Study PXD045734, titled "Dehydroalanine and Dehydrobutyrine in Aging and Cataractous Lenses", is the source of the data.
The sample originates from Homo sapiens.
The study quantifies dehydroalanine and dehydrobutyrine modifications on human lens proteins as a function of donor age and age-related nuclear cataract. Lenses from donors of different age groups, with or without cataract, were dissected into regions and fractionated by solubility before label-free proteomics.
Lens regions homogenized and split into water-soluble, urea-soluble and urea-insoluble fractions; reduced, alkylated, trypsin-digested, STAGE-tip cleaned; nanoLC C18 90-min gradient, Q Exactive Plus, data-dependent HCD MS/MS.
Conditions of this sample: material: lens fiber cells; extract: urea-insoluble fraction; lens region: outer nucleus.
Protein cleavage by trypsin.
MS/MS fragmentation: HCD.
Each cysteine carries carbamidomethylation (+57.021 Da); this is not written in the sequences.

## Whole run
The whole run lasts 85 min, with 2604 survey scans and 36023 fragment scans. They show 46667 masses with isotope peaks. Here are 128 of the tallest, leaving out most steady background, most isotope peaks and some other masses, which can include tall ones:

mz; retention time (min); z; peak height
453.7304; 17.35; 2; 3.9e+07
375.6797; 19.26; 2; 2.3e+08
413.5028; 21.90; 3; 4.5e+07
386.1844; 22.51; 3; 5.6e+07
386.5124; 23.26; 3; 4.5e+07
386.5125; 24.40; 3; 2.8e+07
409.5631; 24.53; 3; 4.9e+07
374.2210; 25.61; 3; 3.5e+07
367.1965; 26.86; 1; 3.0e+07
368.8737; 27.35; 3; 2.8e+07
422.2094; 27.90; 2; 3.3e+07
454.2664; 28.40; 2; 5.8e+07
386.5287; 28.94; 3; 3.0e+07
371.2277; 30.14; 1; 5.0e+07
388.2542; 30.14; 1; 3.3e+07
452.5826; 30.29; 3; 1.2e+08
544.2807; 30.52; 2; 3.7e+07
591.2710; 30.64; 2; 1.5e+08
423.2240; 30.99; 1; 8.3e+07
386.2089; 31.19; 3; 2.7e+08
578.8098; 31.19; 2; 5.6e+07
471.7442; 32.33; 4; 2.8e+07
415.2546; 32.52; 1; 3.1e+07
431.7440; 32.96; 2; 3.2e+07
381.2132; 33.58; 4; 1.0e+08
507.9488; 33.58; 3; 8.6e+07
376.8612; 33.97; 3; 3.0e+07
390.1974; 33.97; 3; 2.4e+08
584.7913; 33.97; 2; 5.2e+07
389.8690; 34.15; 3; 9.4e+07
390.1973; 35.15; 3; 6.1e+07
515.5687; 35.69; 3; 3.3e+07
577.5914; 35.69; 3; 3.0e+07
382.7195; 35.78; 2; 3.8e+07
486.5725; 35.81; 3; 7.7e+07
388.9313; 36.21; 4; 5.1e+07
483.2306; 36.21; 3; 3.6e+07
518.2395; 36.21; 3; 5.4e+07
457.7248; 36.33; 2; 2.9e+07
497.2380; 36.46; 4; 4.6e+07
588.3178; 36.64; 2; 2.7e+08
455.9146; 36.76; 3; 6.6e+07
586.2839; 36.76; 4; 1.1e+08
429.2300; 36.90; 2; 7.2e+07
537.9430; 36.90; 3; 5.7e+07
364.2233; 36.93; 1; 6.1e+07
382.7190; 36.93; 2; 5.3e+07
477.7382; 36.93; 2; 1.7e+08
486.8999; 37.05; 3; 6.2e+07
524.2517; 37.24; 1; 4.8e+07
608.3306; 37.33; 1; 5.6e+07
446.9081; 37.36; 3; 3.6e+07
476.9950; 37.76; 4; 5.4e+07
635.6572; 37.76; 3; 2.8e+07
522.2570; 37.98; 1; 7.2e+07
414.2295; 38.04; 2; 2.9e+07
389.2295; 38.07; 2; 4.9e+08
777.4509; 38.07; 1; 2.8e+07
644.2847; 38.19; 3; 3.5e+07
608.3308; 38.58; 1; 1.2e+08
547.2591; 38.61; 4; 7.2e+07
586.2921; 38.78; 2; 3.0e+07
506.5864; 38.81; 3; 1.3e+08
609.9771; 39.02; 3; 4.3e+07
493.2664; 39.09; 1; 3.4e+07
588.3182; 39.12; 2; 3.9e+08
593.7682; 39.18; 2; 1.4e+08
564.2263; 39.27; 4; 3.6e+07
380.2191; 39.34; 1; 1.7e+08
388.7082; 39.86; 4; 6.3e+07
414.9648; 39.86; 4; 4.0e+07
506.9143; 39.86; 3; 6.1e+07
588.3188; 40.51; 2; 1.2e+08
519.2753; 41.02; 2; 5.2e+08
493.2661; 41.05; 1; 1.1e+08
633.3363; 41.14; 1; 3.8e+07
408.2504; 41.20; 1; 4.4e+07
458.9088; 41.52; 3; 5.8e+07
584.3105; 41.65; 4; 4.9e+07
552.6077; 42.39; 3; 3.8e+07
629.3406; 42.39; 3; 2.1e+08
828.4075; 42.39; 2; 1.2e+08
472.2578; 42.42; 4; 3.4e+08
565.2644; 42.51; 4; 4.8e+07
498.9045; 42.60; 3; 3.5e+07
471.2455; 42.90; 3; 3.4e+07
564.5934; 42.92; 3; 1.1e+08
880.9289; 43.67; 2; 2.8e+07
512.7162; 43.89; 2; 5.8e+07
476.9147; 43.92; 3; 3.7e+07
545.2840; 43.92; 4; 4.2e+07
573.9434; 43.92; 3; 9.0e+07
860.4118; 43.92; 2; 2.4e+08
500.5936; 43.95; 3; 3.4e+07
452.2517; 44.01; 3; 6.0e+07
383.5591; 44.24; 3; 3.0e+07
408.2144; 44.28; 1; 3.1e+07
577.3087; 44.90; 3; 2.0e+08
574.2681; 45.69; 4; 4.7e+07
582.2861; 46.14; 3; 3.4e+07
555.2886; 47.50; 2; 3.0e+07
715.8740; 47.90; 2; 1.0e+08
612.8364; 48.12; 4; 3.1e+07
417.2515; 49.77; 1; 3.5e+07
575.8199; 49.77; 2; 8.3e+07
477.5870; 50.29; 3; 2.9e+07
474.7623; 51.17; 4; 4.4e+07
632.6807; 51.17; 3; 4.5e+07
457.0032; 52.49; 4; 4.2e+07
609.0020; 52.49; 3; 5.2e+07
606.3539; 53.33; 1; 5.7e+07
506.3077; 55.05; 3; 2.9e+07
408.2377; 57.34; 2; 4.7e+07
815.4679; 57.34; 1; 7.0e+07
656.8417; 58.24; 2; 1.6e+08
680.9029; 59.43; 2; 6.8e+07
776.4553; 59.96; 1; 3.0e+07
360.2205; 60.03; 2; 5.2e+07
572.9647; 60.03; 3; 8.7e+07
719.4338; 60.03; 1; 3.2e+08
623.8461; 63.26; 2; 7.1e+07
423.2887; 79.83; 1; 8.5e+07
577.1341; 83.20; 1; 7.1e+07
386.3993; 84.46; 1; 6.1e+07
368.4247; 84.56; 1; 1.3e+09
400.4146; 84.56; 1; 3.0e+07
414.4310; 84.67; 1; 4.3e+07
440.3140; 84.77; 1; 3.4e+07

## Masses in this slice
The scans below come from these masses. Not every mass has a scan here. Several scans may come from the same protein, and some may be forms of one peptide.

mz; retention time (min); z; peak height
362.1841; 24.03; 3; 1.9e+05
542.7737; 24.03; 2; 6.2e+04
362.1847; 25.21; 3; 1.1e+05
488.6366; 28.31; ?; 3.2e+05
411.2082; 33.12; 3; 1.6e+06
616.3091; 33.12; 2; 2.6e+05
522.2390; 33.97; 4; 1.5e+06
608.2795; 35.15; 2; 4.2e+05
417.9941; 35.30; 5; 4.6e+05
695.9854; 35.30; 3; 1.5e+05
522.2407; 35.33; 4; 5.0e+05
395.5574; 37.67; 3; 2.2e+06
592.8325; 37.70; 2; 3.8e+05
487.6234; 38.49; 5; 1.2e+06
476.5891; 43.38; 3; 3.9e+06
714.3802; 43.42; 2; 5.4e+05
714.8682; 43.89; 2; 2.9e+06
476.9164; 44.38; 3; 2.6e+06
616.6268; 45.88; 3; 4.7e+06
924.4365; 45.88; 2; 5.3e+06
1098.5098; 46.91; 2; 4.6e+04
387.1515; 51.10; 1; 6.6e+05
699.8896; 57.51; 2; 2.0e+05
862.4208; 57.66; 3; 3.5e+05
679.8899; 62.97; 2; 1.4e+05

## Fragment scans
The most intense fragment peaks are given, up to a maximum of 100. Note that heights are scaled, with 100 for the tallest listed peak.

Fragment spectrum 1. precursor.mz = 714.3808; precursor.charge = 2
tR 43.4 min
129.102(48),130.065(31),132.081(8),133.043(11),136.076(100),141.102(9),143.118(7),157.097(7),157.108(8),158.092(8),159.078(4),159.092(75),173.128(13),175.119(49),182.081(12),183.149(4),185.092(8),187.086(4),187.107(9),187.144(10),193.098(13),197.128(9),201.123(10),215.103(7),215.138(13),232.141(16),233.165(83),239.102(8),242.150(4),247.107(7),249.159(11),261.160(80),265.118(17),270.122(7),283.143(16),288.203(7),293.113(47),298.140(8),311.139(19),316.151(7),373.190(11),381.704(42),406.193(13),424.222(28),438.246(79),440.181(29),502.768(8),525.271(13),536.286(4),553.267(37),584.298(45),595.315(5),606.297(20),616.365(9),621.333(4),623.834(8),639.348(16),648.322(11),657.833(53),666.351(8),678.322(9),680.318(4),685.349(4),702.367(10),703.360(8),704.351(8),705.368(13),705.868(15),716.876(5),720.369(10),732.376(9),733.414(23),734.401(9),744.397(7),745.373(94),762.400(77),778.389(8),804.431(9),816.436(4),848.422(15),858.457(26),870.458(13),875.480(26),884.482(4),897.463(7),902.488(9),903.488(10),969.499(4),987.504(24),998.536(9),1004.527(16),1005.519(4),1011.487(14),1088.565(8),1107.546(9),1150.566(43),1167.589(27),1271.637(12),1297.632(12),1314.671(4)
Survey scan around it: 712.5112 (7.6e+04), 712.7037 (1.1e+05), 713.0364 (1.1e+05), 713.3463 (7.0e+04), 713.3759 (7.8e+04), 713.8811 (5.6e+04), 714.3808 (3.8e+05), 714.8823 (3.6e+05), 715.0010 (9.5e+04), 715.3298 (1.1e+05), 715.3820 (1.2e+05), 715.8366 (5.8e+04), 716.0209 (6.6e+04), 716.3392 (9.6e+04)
Fragment assignments: 261.160 -> y2 +NK, 648.322 -> y5 +CAR, 875.480 -> y7 +KV, 438.246 -> y7++, 293.113 -> b2 +EY, 406.193 -> b3 +L, 553.267 -> b4 +F, 1011.487 -> b8, 1167.589 -> b9 +R, 584.298 -> b9++, 129.102 -> y1-H2O, 316.151 -> y5-NH3++, 858.457 -> y7-NH3, 1005.519 -> y8-NH3, 762.400 -> b6-H2O, 381.704 -> b6-H2O++, 1150.566 -> b9-NH3, 265.118 -> a2, 525.271 -> a4, 705.368 -> precursor-H2O++, 705.868 -> precursor-NH3++, 424.222 -> int(YLF), 133.043 -> imm C(cam), 136.076 -> imm Y
Shortlist:
* EYLFKVCARNK (confidence 0.85)
* other (confidence 0.15)

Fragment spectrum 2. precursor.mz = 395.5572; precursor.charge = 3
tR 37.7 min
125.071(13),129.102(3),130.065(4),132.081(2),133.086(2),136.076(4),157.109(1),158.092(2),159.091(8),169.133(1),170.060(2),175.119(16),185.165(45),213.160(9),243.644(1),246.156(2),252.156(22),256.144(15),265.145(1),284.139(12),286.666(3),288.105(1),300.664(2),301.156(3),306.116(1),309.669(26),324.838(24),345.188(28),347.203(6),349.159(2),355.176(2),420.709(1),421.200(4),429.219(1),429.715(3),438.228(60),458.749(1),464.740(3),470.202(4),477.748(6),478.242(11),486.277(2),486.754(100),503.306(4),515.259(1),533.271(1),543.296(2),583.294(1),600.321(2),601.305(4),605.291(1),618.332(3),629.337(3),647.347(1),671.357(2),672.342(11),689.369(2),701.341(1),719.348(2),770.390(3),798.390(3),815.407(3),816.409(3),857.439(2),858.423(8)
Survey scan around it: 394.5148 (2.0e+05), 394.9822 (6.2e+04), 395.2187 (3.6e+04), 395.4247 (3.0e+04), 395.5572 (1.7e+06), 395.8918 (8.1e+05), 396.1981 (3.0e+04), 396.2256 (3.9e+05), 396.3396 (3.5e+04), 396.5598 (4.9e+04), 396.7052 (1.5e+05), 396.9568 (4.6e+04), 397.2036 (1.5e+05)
Fragment assignments: 175.119 -> y1 +R, 246.156 -> y2 +A, 347.203 -> y3 +T, 503.306 -> y4 +R, 252.156 -> y4++, 618.332 -> y5 +D, 309.669 -> y5++, 689.369 -> y6 +A, 345.188 -> y6++, 438.228 -> y7++ +W, 486.754 -> y8++ +P, 324.838 -> y8+++, 543.296 -> y9++ +L, 213.160 -> b2 +VL, 157.109 -> y1-H2O, 158.092 -> y1-NH3, 486.277 -> y4-NH3, 243.644 -> y4-NH3++, 600.321 -> y5-H2O, 601.305 -> y5-NH3, 300.664 -> y5-H2O++, 301.156 -> y5-NH3++, 671.357 -> y6-H2O, 672.342 -> y6-NH3, 857.439 -> y7-H2O, 858.423 -> y7-NH3, 429.219 -> y7-H2O++, 429.715 -> y7-NH3++, 477.748 -> y8-H2O++, 478.242 -> y8-NH3++, 185.165 -> a2, 256.144 -> int(PW-CO), 284.139 -> int(PW), 355.176 -> int(PWA), 470.202 -> int(PWAD), 159.091 -> imm W
Shortlist:
* VLPWADRTAR (confidence 0.99)

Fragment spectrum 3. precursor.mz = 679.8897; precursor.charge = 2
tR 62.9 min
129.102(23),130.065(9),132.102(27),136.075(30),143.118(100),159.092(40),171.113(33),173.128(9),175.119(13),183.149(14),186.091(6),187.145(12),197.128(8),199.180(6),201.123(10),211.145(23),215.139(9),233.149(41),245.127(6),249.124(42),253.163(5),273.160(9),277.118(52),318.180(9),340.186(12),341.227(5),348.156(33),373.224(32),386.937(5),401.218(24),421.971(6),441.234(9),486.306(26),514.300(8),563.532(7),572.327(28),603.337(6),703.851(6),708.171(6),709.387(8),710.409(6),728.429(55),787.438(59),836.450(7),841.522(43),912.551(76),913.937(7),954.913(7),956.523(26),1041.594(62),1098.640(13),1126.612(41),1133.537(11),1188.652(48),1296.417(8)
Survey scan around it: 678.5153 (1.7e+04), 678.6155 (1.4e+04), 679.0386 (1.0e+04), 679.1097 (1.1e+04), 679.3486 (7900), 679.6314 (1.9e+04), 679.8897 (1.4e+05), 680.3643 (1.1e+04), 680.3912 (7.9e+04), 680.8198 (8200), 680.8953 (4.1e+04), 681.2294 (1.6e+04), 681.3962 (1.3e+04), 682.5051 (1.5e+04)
Fragment assignments: 132.102 -> y1 +L, 233.149 -> y2 +T, 572.327 -> y5 +PLE, 728.429 -> y6 +R, 841.522 -> y7 +L, 912.551 -> y8 +A, 1041.594 -> y9 +E, 1188.652 -> y10 +F, 171.113 -> b2 +GI, 318.180 -> b3 +F, 787.438 -> b7, 1126.612 -> b10 +PLE, 215.139 -> y2-H2O, 710.409 -> y6-H2O, 143.118 -> a2, 183.149 -> int(PL-CO), 211.145 -> int(PL), 249.124 -> int(FE-CO), 277.118 -> int(FE), 340.186 -> int(PLE), 341.227 -> int(ALR), 348.156 -> int(FEA), 441.234 -> int(PLET)
Shortlist:
* GIFEALRPLETL (confidence 0.99)

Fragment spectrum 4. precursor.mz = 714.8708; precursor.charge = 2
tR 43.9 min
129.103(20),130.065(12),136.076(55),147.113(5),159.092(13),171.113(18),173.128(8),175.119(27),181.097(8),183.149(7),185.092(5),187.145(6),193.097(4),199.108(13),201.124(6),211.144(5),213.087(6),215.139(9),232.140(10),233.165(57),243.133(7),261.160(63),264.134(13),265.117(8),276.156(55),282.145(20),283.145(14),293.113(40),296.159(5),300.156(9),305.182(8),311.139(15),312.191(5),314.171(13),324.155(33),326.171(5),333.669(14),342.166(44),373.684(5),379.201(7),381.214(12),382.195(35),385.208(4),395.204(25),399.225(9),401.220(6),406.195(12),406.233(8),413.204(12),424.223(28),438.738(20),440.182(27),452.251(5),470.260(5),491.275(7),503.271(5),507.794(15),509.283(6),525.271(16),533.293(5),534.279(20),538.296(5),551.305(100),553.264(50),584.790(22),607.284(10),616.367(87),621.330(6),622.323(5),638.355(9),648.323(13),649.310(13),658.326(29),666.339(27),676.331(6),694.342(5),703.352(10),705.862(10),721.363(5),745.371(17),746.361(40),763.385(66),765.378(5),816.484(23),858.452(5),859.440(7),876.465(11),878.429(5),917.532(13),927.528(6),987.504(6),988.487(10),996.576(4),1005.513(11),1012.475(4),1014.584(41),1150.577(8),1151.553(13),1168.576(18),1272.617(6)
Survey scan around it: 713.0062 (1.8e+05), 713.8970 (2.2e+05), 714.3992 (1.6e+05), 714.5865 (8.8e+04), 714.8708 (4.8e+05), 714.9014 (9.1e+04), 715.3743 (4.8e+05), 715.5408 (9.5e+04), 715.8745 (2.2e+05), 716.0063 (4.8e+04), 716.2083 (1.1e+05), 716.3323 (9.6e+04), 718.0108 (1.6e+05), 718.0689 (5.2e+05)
Compared with scan 1, the neutral mass is about 0.98 Da heavier. Recurring here: scan 1's b2, b3, b4 and y2. Shifted by that mass, divided by the ion's charge: scan 1's b9 to 1168.576, b9++ to 584.790, y5 to 649.310, y7 to 876.465, y7++ to 438.738.
Fragment assignments: 147.113 -> y1 +K, 261.160 -> y2 +N, 649.310 -> y5 +CAR[Deamidated], 876.465 -> y7 +KV, 438.738 -> y7++, 293.113 -> b2 +EY, 406.195 -> b3 +L, 553.264 -> b4 +F, 1168.576 -> b9, 584.790 -> b9++, 129.103 -> y1-H2O, 401.220 -> y3-NH3, 859.440 -> y7-NH3, 1150.577 -> b9-H2O, 1151.553 -> b9-NH3, 265.117 -> a2, 525.271 -> a4, 705.862 -> precursor-H2O++, 424.223 -> int(YLF), 136.076 -> imm Y
Shortlist:
* EYLFKVCAR[Deamidated]NK (confidence 0.55)
* EYLFKVCARN[Deamidated]K (confidence 0.25)
* other (confidence 0.20)
Same sequence; the site is what is uncertain.

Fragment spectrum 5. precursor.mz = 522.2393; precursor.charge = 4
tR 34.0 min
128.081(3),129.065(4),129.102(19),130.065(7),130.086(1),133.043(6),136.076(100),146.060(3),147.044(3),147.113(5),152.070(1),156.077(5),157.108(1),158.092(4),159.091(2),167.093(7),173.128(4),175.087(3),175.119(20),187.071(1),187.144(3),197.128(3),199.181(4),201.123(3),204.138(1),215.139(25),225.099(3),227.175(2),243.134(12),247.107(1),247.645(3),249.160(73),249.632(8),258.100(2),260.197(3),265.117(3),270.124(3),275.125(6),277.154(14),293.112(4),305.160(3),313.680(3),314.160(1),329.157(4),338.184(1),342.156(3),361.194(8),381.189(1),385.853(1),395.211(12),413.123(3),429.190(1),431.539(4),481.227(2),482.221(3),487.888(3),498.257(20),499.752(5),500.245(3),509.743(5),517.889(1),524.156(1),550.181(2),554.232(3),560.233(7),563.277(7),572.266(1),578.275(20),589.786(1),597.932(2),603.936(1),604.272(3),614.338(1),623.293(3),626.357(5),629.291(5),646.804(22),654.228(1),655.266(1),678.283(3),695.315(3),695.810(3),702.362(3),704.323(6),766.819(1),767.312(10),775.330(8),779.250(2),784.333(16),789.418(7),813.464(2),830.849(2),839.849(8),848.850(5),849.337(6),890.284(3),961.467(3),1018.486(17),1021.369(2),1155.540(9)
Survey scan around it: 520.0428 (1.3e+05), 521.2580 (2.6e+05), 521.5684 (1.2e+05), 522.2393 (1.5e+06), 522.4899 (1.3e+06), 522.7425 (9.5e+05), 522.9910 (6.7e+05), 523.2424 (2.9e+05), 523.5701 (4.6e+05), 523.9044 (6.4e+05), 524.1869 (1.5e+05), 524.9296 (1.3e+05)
Fragment assignments: 175.119 -> y1 +R, 361.194 -> y2 +W, 498.257 -> y3 +H, 249.632 -> y3++, 626.357 -> y4 +K, 313.680 -> y4++, 789.418 -> y5 +Y, 395.211 -> y5++, 961.467 -> y7 +GD, 1018.486 -> y8 +G, 509.743 -> y8++, 1155.540 -> y9 +H, 578.275 -> y9++, 385.853 -> y9+++, 646.804 -> y10++ +H, 431.539 -> y10+++, 704.323 -> y11++ +D, 784.333 -> y12++ +C, 848.850 -> y13++ +E, 603.936 -> y14+++ +L, 277.154 -> b2 +YI, 157.108 -> y1-H2O, 158.092 -> y1-NH3, 695.315 -> y11-H2O++, 695.810 -> y11-NH3++, 775.330 -> y12-H2O++, 839.849 -> y13-H2O++, 554.232 -> b9-H2O++, 249.160 -> a2, 199.181 -> int(IL-CO), 215.139 -> int(LE-CO), 227.175 -> int(IL), 243.134 -> int(LE), 275.125 -> int(HH), 413.123 -> int(CDH), 550.181 -> int(CDHH), 133.043 -> imm C(cam), 136.076 -> imm Y, 159.091 -> imm W
Shortlist:
* YILECDHHGGDYKHWR (confidence 0.99)

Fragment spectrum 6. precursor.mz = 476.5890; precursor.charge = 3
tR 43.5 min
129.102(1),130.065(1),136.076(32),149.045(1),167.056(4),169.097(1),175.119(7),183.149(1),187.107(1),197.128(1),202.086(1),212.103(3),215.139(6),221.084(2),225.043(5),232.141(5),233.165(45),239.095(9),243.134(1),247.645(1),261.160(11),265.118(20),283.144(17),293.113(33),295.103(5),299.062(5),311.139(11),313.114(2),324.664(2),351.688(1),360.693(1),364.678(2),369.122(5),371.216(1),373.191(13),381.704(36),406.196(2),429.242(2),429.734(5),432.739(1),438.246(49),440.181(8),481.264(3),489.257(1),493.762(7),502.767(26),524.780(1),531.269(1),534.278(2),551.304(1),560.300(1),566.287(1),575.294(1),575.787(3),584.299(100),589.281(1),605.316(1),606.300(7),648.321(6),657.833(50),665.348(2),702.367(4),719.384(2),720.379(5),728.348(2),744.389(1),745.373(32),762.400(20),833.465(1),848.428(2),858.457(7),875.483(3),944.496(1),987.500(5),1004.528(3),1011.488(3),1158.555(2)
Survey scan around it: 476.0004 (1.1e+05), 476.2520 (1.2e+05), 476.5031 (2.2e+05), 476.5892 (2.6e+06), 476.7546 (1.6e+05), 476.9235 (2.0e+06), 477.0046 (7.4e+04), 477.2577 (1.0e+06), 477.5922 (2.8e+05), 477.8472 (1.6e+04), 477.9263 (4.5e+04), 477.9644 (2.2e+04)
Same neutral mass as scan 1, at another charge and at about the same time. The peaks in common include that scan's b2, b3, b8, b9++, y5, y7 and y7++.
Fragment assignments: 648.321 -> y5, 324.664 -> y5++, 875.483 -> y7 +KV, 438.246 -> y7++, 293.113 -> b2 +EY, 406.196 -> b3 +L, 1011.488 -> b8, 584.299 -> b9++ +R, 129.102 -> y1-H2O, 858.457 -> y7-NH3, 429.734 -> y7-NH3++, 575.294 -> b9-H2O++, 575.787 -> b9-NH3++, 265.118 -> a2, 233.165 -> int(LF-CO), 261.160 -> int(LF), 136.076 -> imm Y
Shortlist:
* EYLFKVCARNK (confidence 0.85)
* other (confidence 0.15)

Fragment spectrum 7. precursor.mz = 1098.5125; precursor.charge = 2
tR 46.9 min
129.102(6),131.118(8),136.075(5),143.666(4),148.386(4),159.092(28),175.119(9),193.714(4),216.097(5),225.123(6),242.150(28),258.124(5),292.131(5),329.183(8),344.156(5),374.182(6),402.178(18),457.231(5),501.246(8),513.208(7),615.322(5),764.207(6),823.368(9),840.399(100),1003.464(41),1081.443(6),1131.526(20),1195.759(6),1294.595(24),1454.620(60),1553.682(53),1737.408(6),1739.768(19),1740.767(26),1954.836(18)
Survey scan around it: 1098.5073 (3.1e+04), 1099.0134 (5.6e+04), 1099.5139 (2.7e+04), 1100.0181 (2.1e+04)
Fragment assignments: 840.399 -> y7, 1003.464 -> y8 +Y, 1131.526 -> y9 +Q, 1294.595 -> y10 +Y, 1454.620 -> y11 +C, 1553.682 -> y12 +V, 1739.768 -> y13 +W, 242.150 -> b2 +IQ, 329.183 -> b3 +S, 292.131 -> y2-H2O, 823.368 -> y7-NH3, 225.123 -> b2-NH3, 216.097 -> int(QS), 258.124 -> int(AW), 344.156 -> int(QSGA), 402.178 -> int(SGAW), 136.075 -> imm Y, 159.092 -> imm W, 1740.767 -> y13 isotope
Shortlist:
* IQSGAWVCYQYPGYRGYQ (confidence 0.99)

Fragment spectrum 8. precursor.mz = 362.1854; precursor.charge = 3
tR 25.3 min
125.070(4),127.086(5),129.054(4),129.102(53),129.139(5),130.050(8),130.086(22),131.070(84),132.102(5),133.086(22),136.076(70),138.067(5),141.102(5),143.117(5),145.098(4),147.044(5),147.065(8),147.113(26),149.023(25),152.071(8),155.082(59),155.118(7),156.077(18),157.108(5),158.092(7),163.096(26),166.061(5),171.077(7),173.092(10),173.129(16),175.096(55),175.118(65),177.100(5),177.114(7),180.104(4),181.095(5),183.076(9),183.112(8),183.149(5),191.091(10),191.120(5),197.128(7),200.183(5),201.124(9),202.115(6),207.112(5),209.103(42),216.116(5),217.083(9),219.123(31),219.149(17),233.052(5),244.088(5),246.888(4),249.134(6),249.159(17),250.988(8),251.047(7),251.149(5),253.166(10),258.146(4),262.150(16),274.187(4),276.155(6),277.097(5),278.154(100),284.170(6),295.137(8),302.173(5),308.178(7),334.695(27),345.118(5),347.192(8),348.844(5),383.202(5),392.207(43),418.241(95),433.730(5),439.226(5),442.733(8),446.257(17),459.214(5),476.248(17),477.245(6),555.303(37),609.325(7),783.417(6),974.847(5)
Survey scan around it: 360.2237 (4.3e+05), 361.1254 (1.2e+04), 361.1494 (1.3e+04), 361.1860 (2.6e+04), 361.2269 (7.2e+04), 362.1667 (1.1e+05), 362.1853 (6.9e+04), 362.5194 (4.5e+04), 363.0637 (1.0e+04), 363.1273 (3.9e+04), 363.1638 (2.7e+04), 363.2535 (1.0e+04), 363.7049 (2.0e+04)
Fragment assignments: 175.118 -> y1 +R, 262.150 -> y2 +S, 418.241 -> y4 +GV, 555.303 -> y5 +H, 278.154 -> y5++, 334.695 -> y6++ +L, 783.417 -> y7 +D, 392.207 -> y7++, 442.733 -> y8++ +T, 157.108 -> y1-H2O, 158.092 -> y1-NH3, 383.202 -> y7-H2O++, 433.730 -> y8-H2O++, 183.076 -> b2-H2O, 173.092 -> a2
Shortlist:
* EATDLHGVSR (confidence 0.99)

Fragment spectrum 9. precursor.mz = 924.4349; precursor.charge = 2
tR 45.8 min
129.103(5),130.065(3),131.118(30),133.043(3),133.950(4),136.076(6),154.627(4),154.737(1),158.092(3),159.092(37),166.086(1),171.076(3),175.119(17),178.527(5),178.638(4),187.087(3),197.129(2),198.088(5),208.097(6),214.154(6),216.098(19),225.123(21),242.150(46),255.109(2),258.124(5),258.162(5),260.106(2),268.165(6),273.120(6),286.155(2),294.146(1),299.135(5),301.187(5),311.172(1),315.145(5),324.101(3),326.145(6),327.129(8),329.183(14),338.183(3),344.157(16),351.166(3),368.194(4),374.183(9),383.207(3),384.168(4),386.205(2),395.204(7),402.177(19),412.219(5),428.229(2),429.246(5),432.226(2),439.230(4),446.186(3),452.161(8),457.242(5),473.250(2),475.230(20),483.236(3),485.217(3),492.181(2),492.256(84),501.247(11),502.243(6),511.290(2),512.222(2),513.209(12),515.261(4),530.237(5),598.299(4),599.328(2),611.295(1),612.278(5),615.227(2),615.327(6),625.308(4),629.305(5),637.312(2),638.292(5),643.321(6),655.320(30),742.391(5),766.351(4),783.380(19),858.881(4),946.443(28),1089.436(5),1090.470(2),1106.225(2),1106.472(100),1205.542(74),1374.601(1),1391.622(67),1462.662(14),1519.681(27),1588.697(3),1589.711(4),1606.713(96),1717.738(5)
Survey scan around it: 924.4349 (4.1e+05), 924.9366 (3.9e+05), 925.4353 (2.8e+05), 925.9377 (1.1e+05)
Against scan 7, the neutral mass is about 348.16 Da lighter. The peaks in common include that scan's b2 and b3. Moved by the same mass: scan 7's y7 to 492.256 (y4 here), y8 to 655.320 (y5 here), y9 to 783.380 (y6 here), y10 to 946.443 (y7 here), y11 to 1106.472 (y8 here).
Fragment assignments: 175.119 -> y1 +R, 338.183 -> y2 +Y, 395.204 -> y3 +G, 492.256 -> y4 +P, 655.320 -> y5 +Y, 783.380 -> y6 +Q, 946.443 -> y7 +Y, 1106.472 -> y8 +C, 1205.542 -> y9 +V, 1391.622 -> y10 +W, 1462.662 -> y11 +A, 1519.681 -> y12 +G, 1606.713 -> y13 +S, 242.150 -> b2 +IQ, 329.183 -> b3 +S, 386.205 -> b4 +G, 457.242 -> b5 +A, 643.321 -> b6 +W, 742.391 -> b7 +V, 158.092 -> y1-NH3, 475.230 -> y4-NH3, 638.292 -> y5-NH3, 766.351 -> y6-NH3, 1374.601 -> y10-NH3, 1588.697 -> y13-H2O, 1717.738 -> y14-NH3, 858.881 -> y14-H2O++, 225.123 -> b2-NH3, 311.172 -> b3-H2O, 368.194 -> b4-H2O, 439.230 -> b5-H2O, 625.308 -> b6-H2O, 214.154 -> a2, 301.187 -> a3, 429.246 -> a5, 615.327 -> a6, 198.088 -> int(QS-H2O), 216.098 -> int(QS), 255.109 -> int(QSG-H2O), 258.124 -> int(AW), 258.162 -> int(WV-CO), 260.106 -> int(VC), 273.120 -> int(QSG), 286.155 -> int(WV), 315.145 -> int(GAW), 324.101 -> int(CY), 344.157 -> int(QSGA), 402.177 -> int(SGAW), 446.186 -> int(WVC), 452.161 -> int(CYQ), 615.227 -> int(CYQY), 133.043 -> imm C(cam), 136.076 -> imm Y, 159.092 -> imm W, 1589.711 -> y13-H2O isotope
Shortlist:
* IQSGAWVCYQYPGYR (confidence 0.99)

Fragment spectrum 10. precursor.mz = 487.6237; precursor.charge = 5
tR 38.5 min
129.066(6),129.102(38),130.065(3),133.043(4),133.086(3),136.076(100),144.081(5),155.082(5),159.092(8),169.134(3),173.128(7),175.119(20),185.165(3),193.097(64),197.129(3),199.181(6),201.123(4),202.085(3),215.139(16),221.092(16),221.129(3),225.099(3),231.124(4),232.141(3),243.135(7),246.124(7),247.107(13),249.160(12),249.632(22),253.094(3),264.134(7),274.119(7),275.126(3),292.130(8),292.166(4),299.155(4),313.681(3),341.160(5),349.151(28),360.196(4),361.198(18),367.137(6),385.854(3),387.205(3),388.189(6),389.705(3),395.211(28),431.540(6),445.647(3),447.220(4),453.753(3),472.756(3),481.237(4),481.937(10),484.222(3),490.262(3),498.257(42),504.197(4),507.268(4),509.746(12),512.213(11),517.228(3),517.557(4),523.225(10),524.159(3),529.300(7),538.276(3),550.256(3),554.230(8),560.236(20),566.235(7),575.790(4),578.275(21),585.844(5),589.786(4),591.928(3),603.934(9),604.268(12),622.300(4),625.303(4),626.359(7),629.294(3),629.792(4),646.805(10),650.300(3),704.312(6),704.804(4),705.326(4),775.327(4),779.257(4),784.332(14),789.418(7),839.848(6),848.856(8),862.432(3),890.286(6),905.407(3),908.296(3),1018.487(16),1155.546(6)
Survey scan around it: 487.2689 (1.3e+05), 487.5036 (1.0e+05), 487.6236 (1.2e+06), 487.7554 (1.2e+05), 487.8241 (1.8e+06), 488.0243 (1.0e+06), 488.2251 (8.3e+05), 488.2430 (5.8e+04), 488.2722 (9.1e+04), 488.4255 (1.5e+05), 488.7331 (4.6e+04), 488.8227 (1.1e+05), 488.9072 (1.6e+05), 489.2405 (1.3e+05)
Relative to scan 5, the neutral mass is about 348.15 Da heavier. The peaks in common include scan 5's y9++, y9+++, y10++, y10+++, y11++, y12++, y13++ and y14+++. Shifted by that mass: scan 5's b2 to 625.303 (b5 here).
Fragment assignments: 175.119 -> y1 +R, 361.198 -> y2 +W, 498.257 -> y3 +H, 249.632 -> y3++, 313.681 -> y4++ +K, 789.418 -> y5 +Y, 395.211 -> y5++, 481.237 -> y7++ +GD, 1018.487 -> y8 +G, 509.746 -> y8++, 1155.546 -> y9 +H, 578.275 -> y9++, 385.854 -> y9+++, 646.805 -> y10++ +H, 431.540 -> y10+++, 704.312 -> y11++ +D, 784.332 -> y12++ +C, 523.225 -> y12+++, 848.856 -> y13++ +E, 566.235 -> y13+++, 603.934 -> y14+++ +L, 221.092 -> b2 +GY, 349.151 -> b3 +Q, 512.213 -> b4 +Y, 625.303 -> b5 +I, 775.327 -> y12-H2O++, 839.848 -> y13-H2O++, 193.097 -> a2, 484.222 -> a4, 215.139 -> int(LE-CO), 225.099 -> int(DH-CO), 243.135 -> int(LE), 253.094 -> int(DH), 264.134 -> int(YQ-CO), 275.126 -> int(HH), 292.130 -> int(YQ), 292.166 -> int(YK), 367.137 -> int(HGGD), 133.043 -> imm C(cam), 136.076 -> imm Y, 159.092 -> imm W, 604.268 -> y14+++ isotope
Shortlist:
* GYQYILECDHHGGDYKHWR (confidence 0.99)

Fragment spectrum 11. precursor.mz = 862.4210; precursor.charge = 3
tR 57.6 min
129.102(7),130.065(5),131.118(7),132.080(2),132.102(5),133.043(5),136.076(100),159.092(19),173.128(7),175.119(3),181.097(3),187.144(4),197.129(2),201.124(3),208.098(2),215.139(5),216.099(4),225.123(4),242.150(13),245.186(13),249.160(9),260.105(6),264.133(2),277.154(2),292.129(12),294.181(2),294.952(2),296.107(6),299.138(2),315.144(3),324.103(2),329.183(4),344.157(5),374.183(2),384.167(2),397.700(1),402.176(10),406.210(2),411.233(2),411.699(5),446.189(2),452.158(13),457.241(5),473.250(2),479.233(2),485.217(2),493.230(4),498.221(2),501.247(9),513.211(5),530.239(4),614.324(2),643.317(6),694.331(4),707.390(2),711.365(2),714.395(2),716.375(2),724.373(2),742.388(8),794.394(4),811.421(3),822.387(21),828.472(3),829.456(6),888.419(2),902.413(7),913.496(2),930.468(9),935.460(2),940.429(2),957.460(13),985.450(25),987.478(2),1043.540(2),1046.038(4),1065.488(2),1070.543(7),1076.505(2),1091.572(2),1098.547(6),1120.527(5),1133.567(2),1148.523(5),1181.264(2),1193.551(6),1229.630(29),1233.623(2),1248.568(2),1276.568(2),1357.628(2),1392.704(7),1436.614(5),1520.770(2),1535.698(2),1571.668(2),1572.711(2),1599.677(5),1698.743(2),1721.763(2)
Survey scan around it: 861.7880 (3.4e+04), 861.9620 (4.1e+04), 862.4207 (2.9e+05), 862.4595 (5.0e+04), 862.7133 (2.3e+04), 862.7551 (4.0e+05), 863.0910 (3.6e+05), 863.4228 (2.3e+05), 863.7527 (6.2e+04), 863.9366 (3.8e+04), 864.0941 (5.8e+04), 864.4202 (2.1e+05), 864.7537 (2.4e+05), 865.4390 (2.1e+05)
Relative to scan 7, the neutral mass is about 389.23 Da heavier. The peaks in common include that scan's b2 and b3. Shifted by that mass: scan 7's y7 to 1229.630 (y10 here), y8 to 1392.704 (y11 here), y9 to 1520.770 (y12 here).
Fragment assignments: 132.102 -> y1 +L, 245.186 -> y2 +I, 1229.630 -> y10, 1392.704 -> y11 +Y, 1520.770 -> y12 +Q, 242.150 -> b2 +IQ, 329.183 -> b3 +S, 457.241 -> b5 +GA, 643.317 -> b6 +W, 742.388 -> b7 +V, 902.413 -> b8 +C, 1065.488 -> b9 +Y, 1193.551 -> b10 +Q, 1120.527 -> y18-NH3++, 225.123 -> b2-NH3, 724.373 -> b7-H2O, 714.395 -> a7, 216.099 -> int(QS), 249.160 -> int(YI-CO), 260.105 -> int(VC), 264.133 -> int(YQ-CO), 277.154 -> int(YI), 292.129 -> int(YQ), 296.107 -> int(CY-CO), 315.144 -> int(GAW), 324.103 -> int(CY), 344.157 -> int(QSGA), 402.176 -> int(SGAW), 446.189 -> int(WVC), 452.158 -> int(CYQ), 694.331 -> int(PGYRGY), 133.043 -> imm C(cam), 136.076 -> imm Y, 159.092 -> imm W
Shortlist:
* IQSGAWVCYQYPGYRGYQYIL (confidence 0.99)

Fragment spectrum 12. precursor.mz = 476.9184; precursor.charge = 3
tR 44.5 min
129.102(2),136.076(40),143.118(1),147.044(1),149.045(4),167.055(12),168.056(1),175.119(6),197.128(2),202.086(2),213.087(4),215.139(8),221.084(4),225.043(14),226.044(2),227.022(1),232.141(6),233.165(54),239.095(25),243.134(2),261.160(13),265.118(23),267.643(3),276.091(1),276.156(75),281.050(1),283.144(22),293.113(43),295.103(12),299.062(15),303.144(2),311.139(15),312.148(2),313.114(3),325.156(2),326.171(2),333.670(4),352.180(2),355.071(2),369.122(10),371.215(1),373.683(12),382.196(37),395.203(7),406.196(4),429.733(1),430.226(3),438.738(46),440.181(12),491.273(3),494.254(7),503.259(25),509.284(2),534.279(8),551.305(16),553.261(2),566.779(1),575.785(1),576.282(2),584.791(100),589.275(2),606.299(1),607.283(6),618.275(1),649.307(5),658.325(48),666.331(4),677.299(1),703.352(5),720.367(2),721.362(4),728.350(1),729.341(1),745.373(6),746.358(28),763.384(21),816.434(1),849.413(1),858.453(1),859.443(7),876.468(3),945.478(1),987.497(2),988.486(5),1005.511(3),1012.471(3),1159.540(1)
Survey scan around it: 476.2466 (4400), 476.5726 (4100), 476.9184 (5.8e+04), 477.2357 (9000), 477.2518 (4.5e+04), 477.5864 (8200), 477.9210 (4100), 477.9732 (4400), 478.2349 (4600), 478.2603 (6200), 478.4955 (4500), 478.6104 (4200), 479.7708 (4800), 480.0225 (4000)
Relative to scan 1, the neutral mass is about 0.99 Da heavier. Recurring here: scan 1's b2, b3 and b4. Moved by the same mass, divided by the ion's charge: scan 1's y5 to 649.307, y7 to 876.468, y7++ to 438.738.
Fragment assignments: 649.307 -> y5, 325.156 -> y5++, 876.468 -> y7 +KV, 438.738 -> y7++, 293.113 -> b2 +EY, 406.196 -> b3 +L, 553.261 -> b4 +F, 129.102 -> y1-H2O, 859.443 -> y7-NH3, 430.226 -> y7-NH3++, 575.785 -> b9-NH3++, 265.118 -> a2, 136.076 -> imm Y
Shortlist:
* EYLFKVCARN[Deamidated]K (confidence 0.60)
* other (confidence 0.40)

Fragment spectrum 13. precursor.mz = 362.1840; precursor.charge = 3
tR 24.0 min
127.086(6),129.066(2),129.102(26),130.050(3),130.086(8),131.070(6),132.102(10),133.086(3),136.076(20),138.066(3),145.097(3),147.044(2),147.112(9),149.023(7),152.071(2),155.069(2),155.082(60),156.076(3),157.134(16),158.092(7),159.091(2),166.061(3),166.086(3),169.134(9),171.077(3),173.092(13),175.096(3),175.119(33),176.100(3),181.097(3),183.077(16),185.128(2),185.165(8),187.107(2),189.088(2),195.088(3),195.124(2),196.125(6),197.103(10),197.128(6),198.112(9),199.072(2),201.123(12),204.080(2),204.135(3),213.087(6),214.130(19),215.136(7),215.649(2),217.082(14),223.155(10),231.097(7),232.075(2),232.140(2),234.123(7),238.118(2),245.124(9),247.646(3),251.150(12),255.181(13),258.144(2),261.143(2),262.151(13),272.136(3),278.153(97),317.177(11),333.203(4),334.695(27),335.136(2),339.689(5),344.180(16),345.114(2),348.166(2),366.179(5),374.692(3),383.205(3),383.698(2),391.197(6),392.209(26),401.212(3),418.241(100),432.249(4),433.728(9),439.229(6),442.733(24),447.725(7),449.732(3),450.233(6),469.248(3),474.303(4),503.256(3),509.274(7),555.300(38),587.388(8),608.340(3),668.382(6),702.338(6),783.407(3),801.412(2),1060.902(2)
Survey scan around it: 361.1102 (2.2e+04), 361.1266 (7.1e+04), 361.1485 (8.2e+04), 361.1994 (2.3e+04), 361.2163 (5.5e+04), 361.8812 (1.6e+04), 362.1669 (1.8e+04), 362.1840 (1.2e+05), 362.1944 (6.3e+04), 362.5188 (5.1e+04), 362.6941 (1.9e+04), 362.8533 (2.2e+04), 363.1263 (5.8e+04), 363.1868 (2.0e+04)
Same precursor as scan 8. Shared peaks include scan 8's y2, y4, y5, y5++, y6++, y7, y7++ and y8++.
Fragment assignments: 175.119 -> y1 +R, 262.151 -> y2 +S, 418.241 -> y4 +GV, 555.300 -> y5 +H, 278.153 -> y5++, 668.382 -> y6 +L, 334.695 -> y6++, 783.407 -> y7 +D, 392.209 -> y7++, 442.733 -> y8++ +T, 158.092 -> y1-NH3, 245.124 -> y2-NH3, 401.212 -> y4-NH3, 383.205 -> y7-H2O++, 383.698 -> y7-NH3++, 433.728 -> y8-H2O++, 469.248 -> y9-H2O++, 183.077 -> b2-H2O, 173.092 -> a2, 187.107 -> int(VS), 189.088 -> int(TD-CO), 195.088 -> int(HG), 199.072 -> int(TD-H2O), 217.082 -> int(TD), 223.155 -> int(LH-CO), 251.150 -> int(LH), 366.179 -> int(DLH)
Shortlist:
* EATDLHGVSR (confidence 0.99)

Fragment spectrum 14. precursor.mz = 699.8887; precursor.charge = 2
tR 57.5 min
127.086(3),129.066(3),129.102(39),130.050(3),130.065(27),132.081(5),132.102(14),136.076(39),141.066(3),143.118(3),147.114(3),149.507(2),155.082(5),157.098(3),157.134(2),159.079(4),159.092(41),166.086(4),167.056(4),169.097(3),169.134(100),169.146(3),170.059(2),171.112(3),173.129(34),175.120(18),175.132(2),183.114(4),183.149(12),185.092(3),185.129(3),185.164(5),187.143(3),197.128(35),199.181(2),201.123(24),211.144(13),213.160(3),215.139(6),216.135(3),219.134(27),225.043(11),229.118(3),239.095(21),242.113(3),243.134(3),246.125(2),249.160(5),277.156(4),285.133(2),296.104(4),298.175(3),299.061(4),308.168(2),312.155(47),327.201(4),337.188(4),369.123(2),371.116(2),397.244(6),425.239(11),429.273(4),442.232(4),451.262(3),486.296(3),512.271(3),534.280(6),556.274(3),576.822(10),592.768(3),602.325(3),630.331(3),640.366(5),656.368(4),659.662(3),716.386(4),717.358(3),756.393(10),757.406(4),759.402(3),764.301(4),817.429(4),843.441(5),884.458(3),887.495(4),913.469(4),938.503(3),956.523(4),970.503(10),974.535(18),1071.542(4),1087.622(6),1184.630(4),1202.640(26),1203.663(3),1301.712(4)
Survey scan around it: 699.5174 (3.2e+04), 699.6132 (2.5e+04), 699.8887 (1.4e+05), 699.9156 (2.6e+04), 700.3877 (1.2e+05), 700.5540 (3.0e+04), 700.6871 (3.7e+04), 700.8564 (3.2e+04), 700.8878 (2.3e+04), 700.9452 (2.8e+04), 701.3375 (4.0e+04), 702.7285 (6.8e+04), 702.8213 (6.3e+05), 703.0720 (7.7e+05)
Fragment assignments: 132.102 -> y1 +L, 219.134 -> y2 +S, 429.273 -> y4 +PL, 486.296 -> y5 +G, 759.402 -> y7 +WS, 887.495 -> y8 +K, 974.535 -> y9 +S, 1087.622 -> y10 +L, 1202.640 -> y11 +D, 1301.712 -> y12 +V, 197.128 -> b2 +PV, 312.155 -> b3 +D, 425.239 -> b4 +L, 512.271 -> b5 +S, 640.366 -> b6 +K, 913.469 -> b8 +WS, 970.503 -> b9 +G, 534.280 -> b10++ +P, 201.123 -> y2-H2O, 956.523 -> y9-H2O, 1184.630 -> y11-H2O, 169.134 -> a2, 397.244 -> a4, 127.086 -> int(GP-CO), 155.082 -> int(GP), 183.149 -> int(PL-CO), 211.144 -> int(PL), 216.135 -> int(SK), 229.118 -> int(DL), 242.113 -> int(SGP), 298.175 -> int(PLS), 159.092 -> imm W
Shortlist:
* PVDLSKWSGPLSL (confidence 0.99)

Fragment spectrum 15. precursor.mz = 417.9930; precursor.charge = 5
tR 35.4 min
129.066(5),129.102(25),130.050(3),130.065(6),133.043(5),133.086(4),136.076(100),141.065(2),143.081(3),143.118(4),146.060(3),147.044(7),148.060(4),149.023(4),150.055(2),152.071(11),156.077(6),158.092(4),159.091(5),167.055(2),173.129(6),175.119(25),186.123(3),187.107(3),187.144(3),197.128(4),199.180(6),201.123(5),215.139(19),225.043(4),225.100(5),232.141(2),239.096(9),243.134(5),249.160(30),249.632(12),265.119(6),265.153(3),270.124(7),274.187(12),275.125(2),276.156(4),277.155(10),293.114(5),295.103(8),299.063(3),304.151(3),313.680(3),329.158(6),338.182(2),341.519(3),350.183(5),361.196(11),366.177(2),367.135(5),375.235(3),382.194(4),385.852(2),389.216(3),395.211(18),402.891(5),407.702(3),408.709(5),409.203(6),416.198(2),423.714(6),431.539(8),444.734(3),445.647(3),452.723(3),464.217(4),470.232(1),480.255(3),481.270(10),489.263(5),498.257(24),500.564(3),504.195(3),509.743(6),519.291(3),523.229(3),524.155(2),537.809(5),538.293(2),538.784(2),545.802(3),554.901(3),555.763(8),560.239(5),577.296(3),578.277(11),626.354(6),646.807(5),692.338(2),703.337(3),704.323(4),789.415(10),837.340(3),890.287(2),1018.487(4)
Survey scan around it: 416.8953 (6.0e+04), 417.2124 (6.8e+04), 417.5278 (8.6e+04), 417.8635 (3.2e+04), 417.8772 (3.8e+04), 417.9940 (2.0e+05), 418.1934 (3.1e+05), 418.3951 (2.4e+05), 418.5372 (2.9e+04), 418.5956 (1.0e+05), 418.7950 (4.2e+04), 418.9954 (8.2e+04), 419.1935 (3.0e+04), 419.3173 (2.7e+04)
The same neutral mass as scan 5, in a different charge state. Recurring here: scan 5's y5++, y8, y8++, y9++, y9+++, y10++, y10+++ and y11++.
Fragment assignments: 175.119 -> y1 +R, 361.196 -> y2 +W, 498.257 -> y3 +H, 249.632 -> y3++, 626.354 -> y4 +K, 313.680 -> y4++, 789.415 -> y5 +Y, 395.211 -> y5++, 452.723 -> y6++ +D, 1018.487 -> y8 +GG, 509.743 -> y8++, 578.277 -> y9++ +H, 385.852 -> y9+++, 646.807 -> y10++ +H, 431.539 -> y10+++, 704.323 -> y11++ +D, 523.229 -> y12+++ +C, 277.155 -> b2 +YI, 158.092 -> y1-NH3, 249.160 -> a2, 215.139 -> int(LE-CO), 243.134 -> int(LE), 275.125 -> int(HH), 367.135 -> int(HGGD), 464.217 -> int(GDYK), 133.043 -> imm C(cam), 136.076 -> imm Y, 159.091 -> imm W
Shortlist:
* YILECDHHGGDYKHWR (confidence 0.99)

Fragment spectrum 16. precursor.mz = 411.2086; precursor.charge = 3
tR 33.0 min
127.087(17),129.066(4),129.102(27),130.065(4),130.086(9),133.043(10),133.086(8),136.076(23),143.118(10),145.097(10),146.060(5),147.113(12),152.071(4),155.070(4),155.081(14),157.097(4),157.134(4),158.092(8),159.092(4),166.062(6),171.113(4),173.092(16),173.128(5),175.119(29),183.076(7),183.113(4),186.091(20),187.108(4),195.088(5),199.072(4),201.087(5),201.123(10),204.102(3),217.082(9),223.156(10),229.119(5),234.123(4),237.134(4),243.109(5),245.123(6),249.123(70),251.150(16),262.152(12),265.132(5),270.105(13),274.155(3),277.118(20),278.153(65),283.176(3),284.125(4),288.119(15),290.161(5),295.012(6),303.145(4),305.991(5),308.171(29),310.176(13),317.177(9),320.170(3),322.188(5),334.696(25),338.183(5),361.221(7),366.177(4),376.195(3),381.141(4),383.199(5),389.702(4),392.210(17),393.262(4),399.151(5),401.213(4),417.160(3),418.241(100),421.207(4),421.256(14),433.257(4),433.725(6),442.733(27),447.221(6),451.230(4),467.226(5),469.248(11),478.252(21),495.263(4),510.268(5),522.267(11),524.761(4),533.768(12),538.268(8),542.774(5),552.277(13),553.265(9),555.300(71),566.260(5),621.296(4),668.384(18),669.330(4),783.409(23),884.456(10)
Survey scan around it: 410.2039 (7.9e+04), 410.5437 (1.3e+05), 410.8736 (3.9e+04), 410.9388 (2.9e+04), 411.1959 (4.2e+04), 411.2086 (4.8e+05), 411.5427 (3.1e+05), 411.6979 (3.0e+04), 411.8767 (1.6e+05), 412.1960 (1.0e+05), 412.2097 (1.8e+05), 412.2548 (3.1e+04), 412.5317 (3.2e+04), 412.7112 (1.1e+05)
Compared with scan 8, this peptide measures about 147.07 Da heavier. Recurring here: scan 8's y2, y4, y5, y5++, y6++, y7, y7++ and y8++.
Fragment assignments: 175.119 -> y1 +R, 262.152 -> y2 +S, 361.221 -> y3 +V, 418.241 -> y4 +G, 555.300 -> y5 +H, 278.153 -> y5++, 668.384 -> y6 +L, 334.696 -> y6++, 783.409 -> y7 +D, 392.210 -> y7++, 884.456 -> y8 +T, 442.733 -> y8++, 478.252 -> y9++ +A, 542.774 -> y10++ +E, 277.118 -> b2 +FE, 158.092 -> y1-NH3, 245.123 -> y2-NH3, 401.213 -> y4-NH3, 538.268 -> y5-NH3, 433.725 -> y8-H2O++, 469.248 -> y9-H2O++, 533.768 -> y10-H2O++, 249.123 -> a2, 129.102 -> int(GV-CO), 145.097 -> int(AT-CO), 155.081 -> int(AT-H2O), 157.097 -> int(GV), 173.092 -> int(AT), 183.076 -> int(EA-H2O), 187.108 -> int(VS), 195.088 -> int(HG), 199.072 -> int(TD-H2O), 201.087 -> int(EA), 201.123 -> int(DL-CO), 217.082 -> int(TD), 223.156 -> int(LH-CO), 229.119 -> int(DL), 251.150 -> int(LH), 288.119 -> int(ATD), 308.171 -> int(LHG), 366.177 -> int(DLH), 417.160 -> int(EATD), 467.226 -> int(TDLH)
Shortlist:
* FEATDLHGVSR (confidence 0.99)

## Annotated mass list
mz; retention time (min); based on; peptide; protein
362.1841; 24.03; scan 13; EATDLHGVSR; LGSN
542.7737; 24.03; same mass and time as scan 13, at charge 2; EATDLHGVSR; LGSN
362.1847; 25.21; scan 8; EATDLHGVSR; LGSN
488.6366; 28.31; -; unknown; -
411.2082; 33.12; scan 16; FEATDLHGVSR; LGSN
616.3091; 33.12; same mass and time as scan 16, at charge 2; FEATDLHGVSR; LGSN
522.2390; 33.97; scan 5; YILECDHHGGDYKHWR; CRYBA1
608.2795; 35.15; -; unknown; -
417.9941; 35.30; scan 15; YILECDHHGGDYKHWR; CRYBA1
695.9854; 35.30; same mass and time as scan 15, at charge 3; YILECDHHGGDYKHWR; CRYBA1
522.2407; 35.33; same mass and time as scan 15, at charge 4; YILECDHHGGDYKHWR; CRYBA1
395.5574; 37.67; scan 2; VLPWADRTAR; LGSN
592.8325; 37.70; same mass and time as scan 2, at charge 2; VLPWADRTAR; LGSN
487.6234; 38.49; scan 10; GYQYILECDHHGGDYKHWR; CRYBA1
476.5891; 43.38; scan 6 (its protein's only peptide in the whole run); EYLFKVCARNK; TTN (rests on one peptide)
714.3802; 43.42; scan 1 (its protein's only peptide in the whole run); EYLFKVCARNK; TTN (rests on one peptide)
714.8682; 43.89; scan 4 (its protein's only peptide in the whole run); EYLFKVCAR[Deamidated]NK (site uncertain); TTN (rests on one peptide)
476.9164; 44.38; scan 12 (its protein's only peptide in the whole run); EYLFKVCARN[Deamidated]K (uncertain); TTN, if the peptide is right (rests on one peptide)
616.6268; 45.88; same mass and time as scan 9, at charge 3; IQSGAWVCYQYPGYR; CRYBA1
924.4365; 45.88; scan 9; IQSGAWVCYQYPGYR; CRYBA1
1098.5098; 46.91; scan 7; IQSGAWVCYQYPGYRGYQ; CRYBA1
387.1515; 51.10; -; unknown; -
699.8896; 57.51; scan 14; PVDLSKWSGPLSL; PEBP1
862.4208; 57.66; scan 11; IQSGAWVCYQYPGYRGYQYIL; CRYBA1
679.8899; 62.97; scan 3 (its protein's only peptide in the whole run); GIFEALRPLETL; DYNC1H1 (rests on one peptide)

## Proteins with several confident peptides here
- Scans 2, 8, 13 and 16: 3 peptides of Lengsin (LGSN, Q5TDP6). These scans cover residues 90-100 and 158-167 of its 509 residues.
- Scans 5, 7, 9, 10, 11 and 15: 5 peptides of Beta-crystallin A3 (CRYBA1, P05813). These scans cover residues 163-196 of its 215 residues.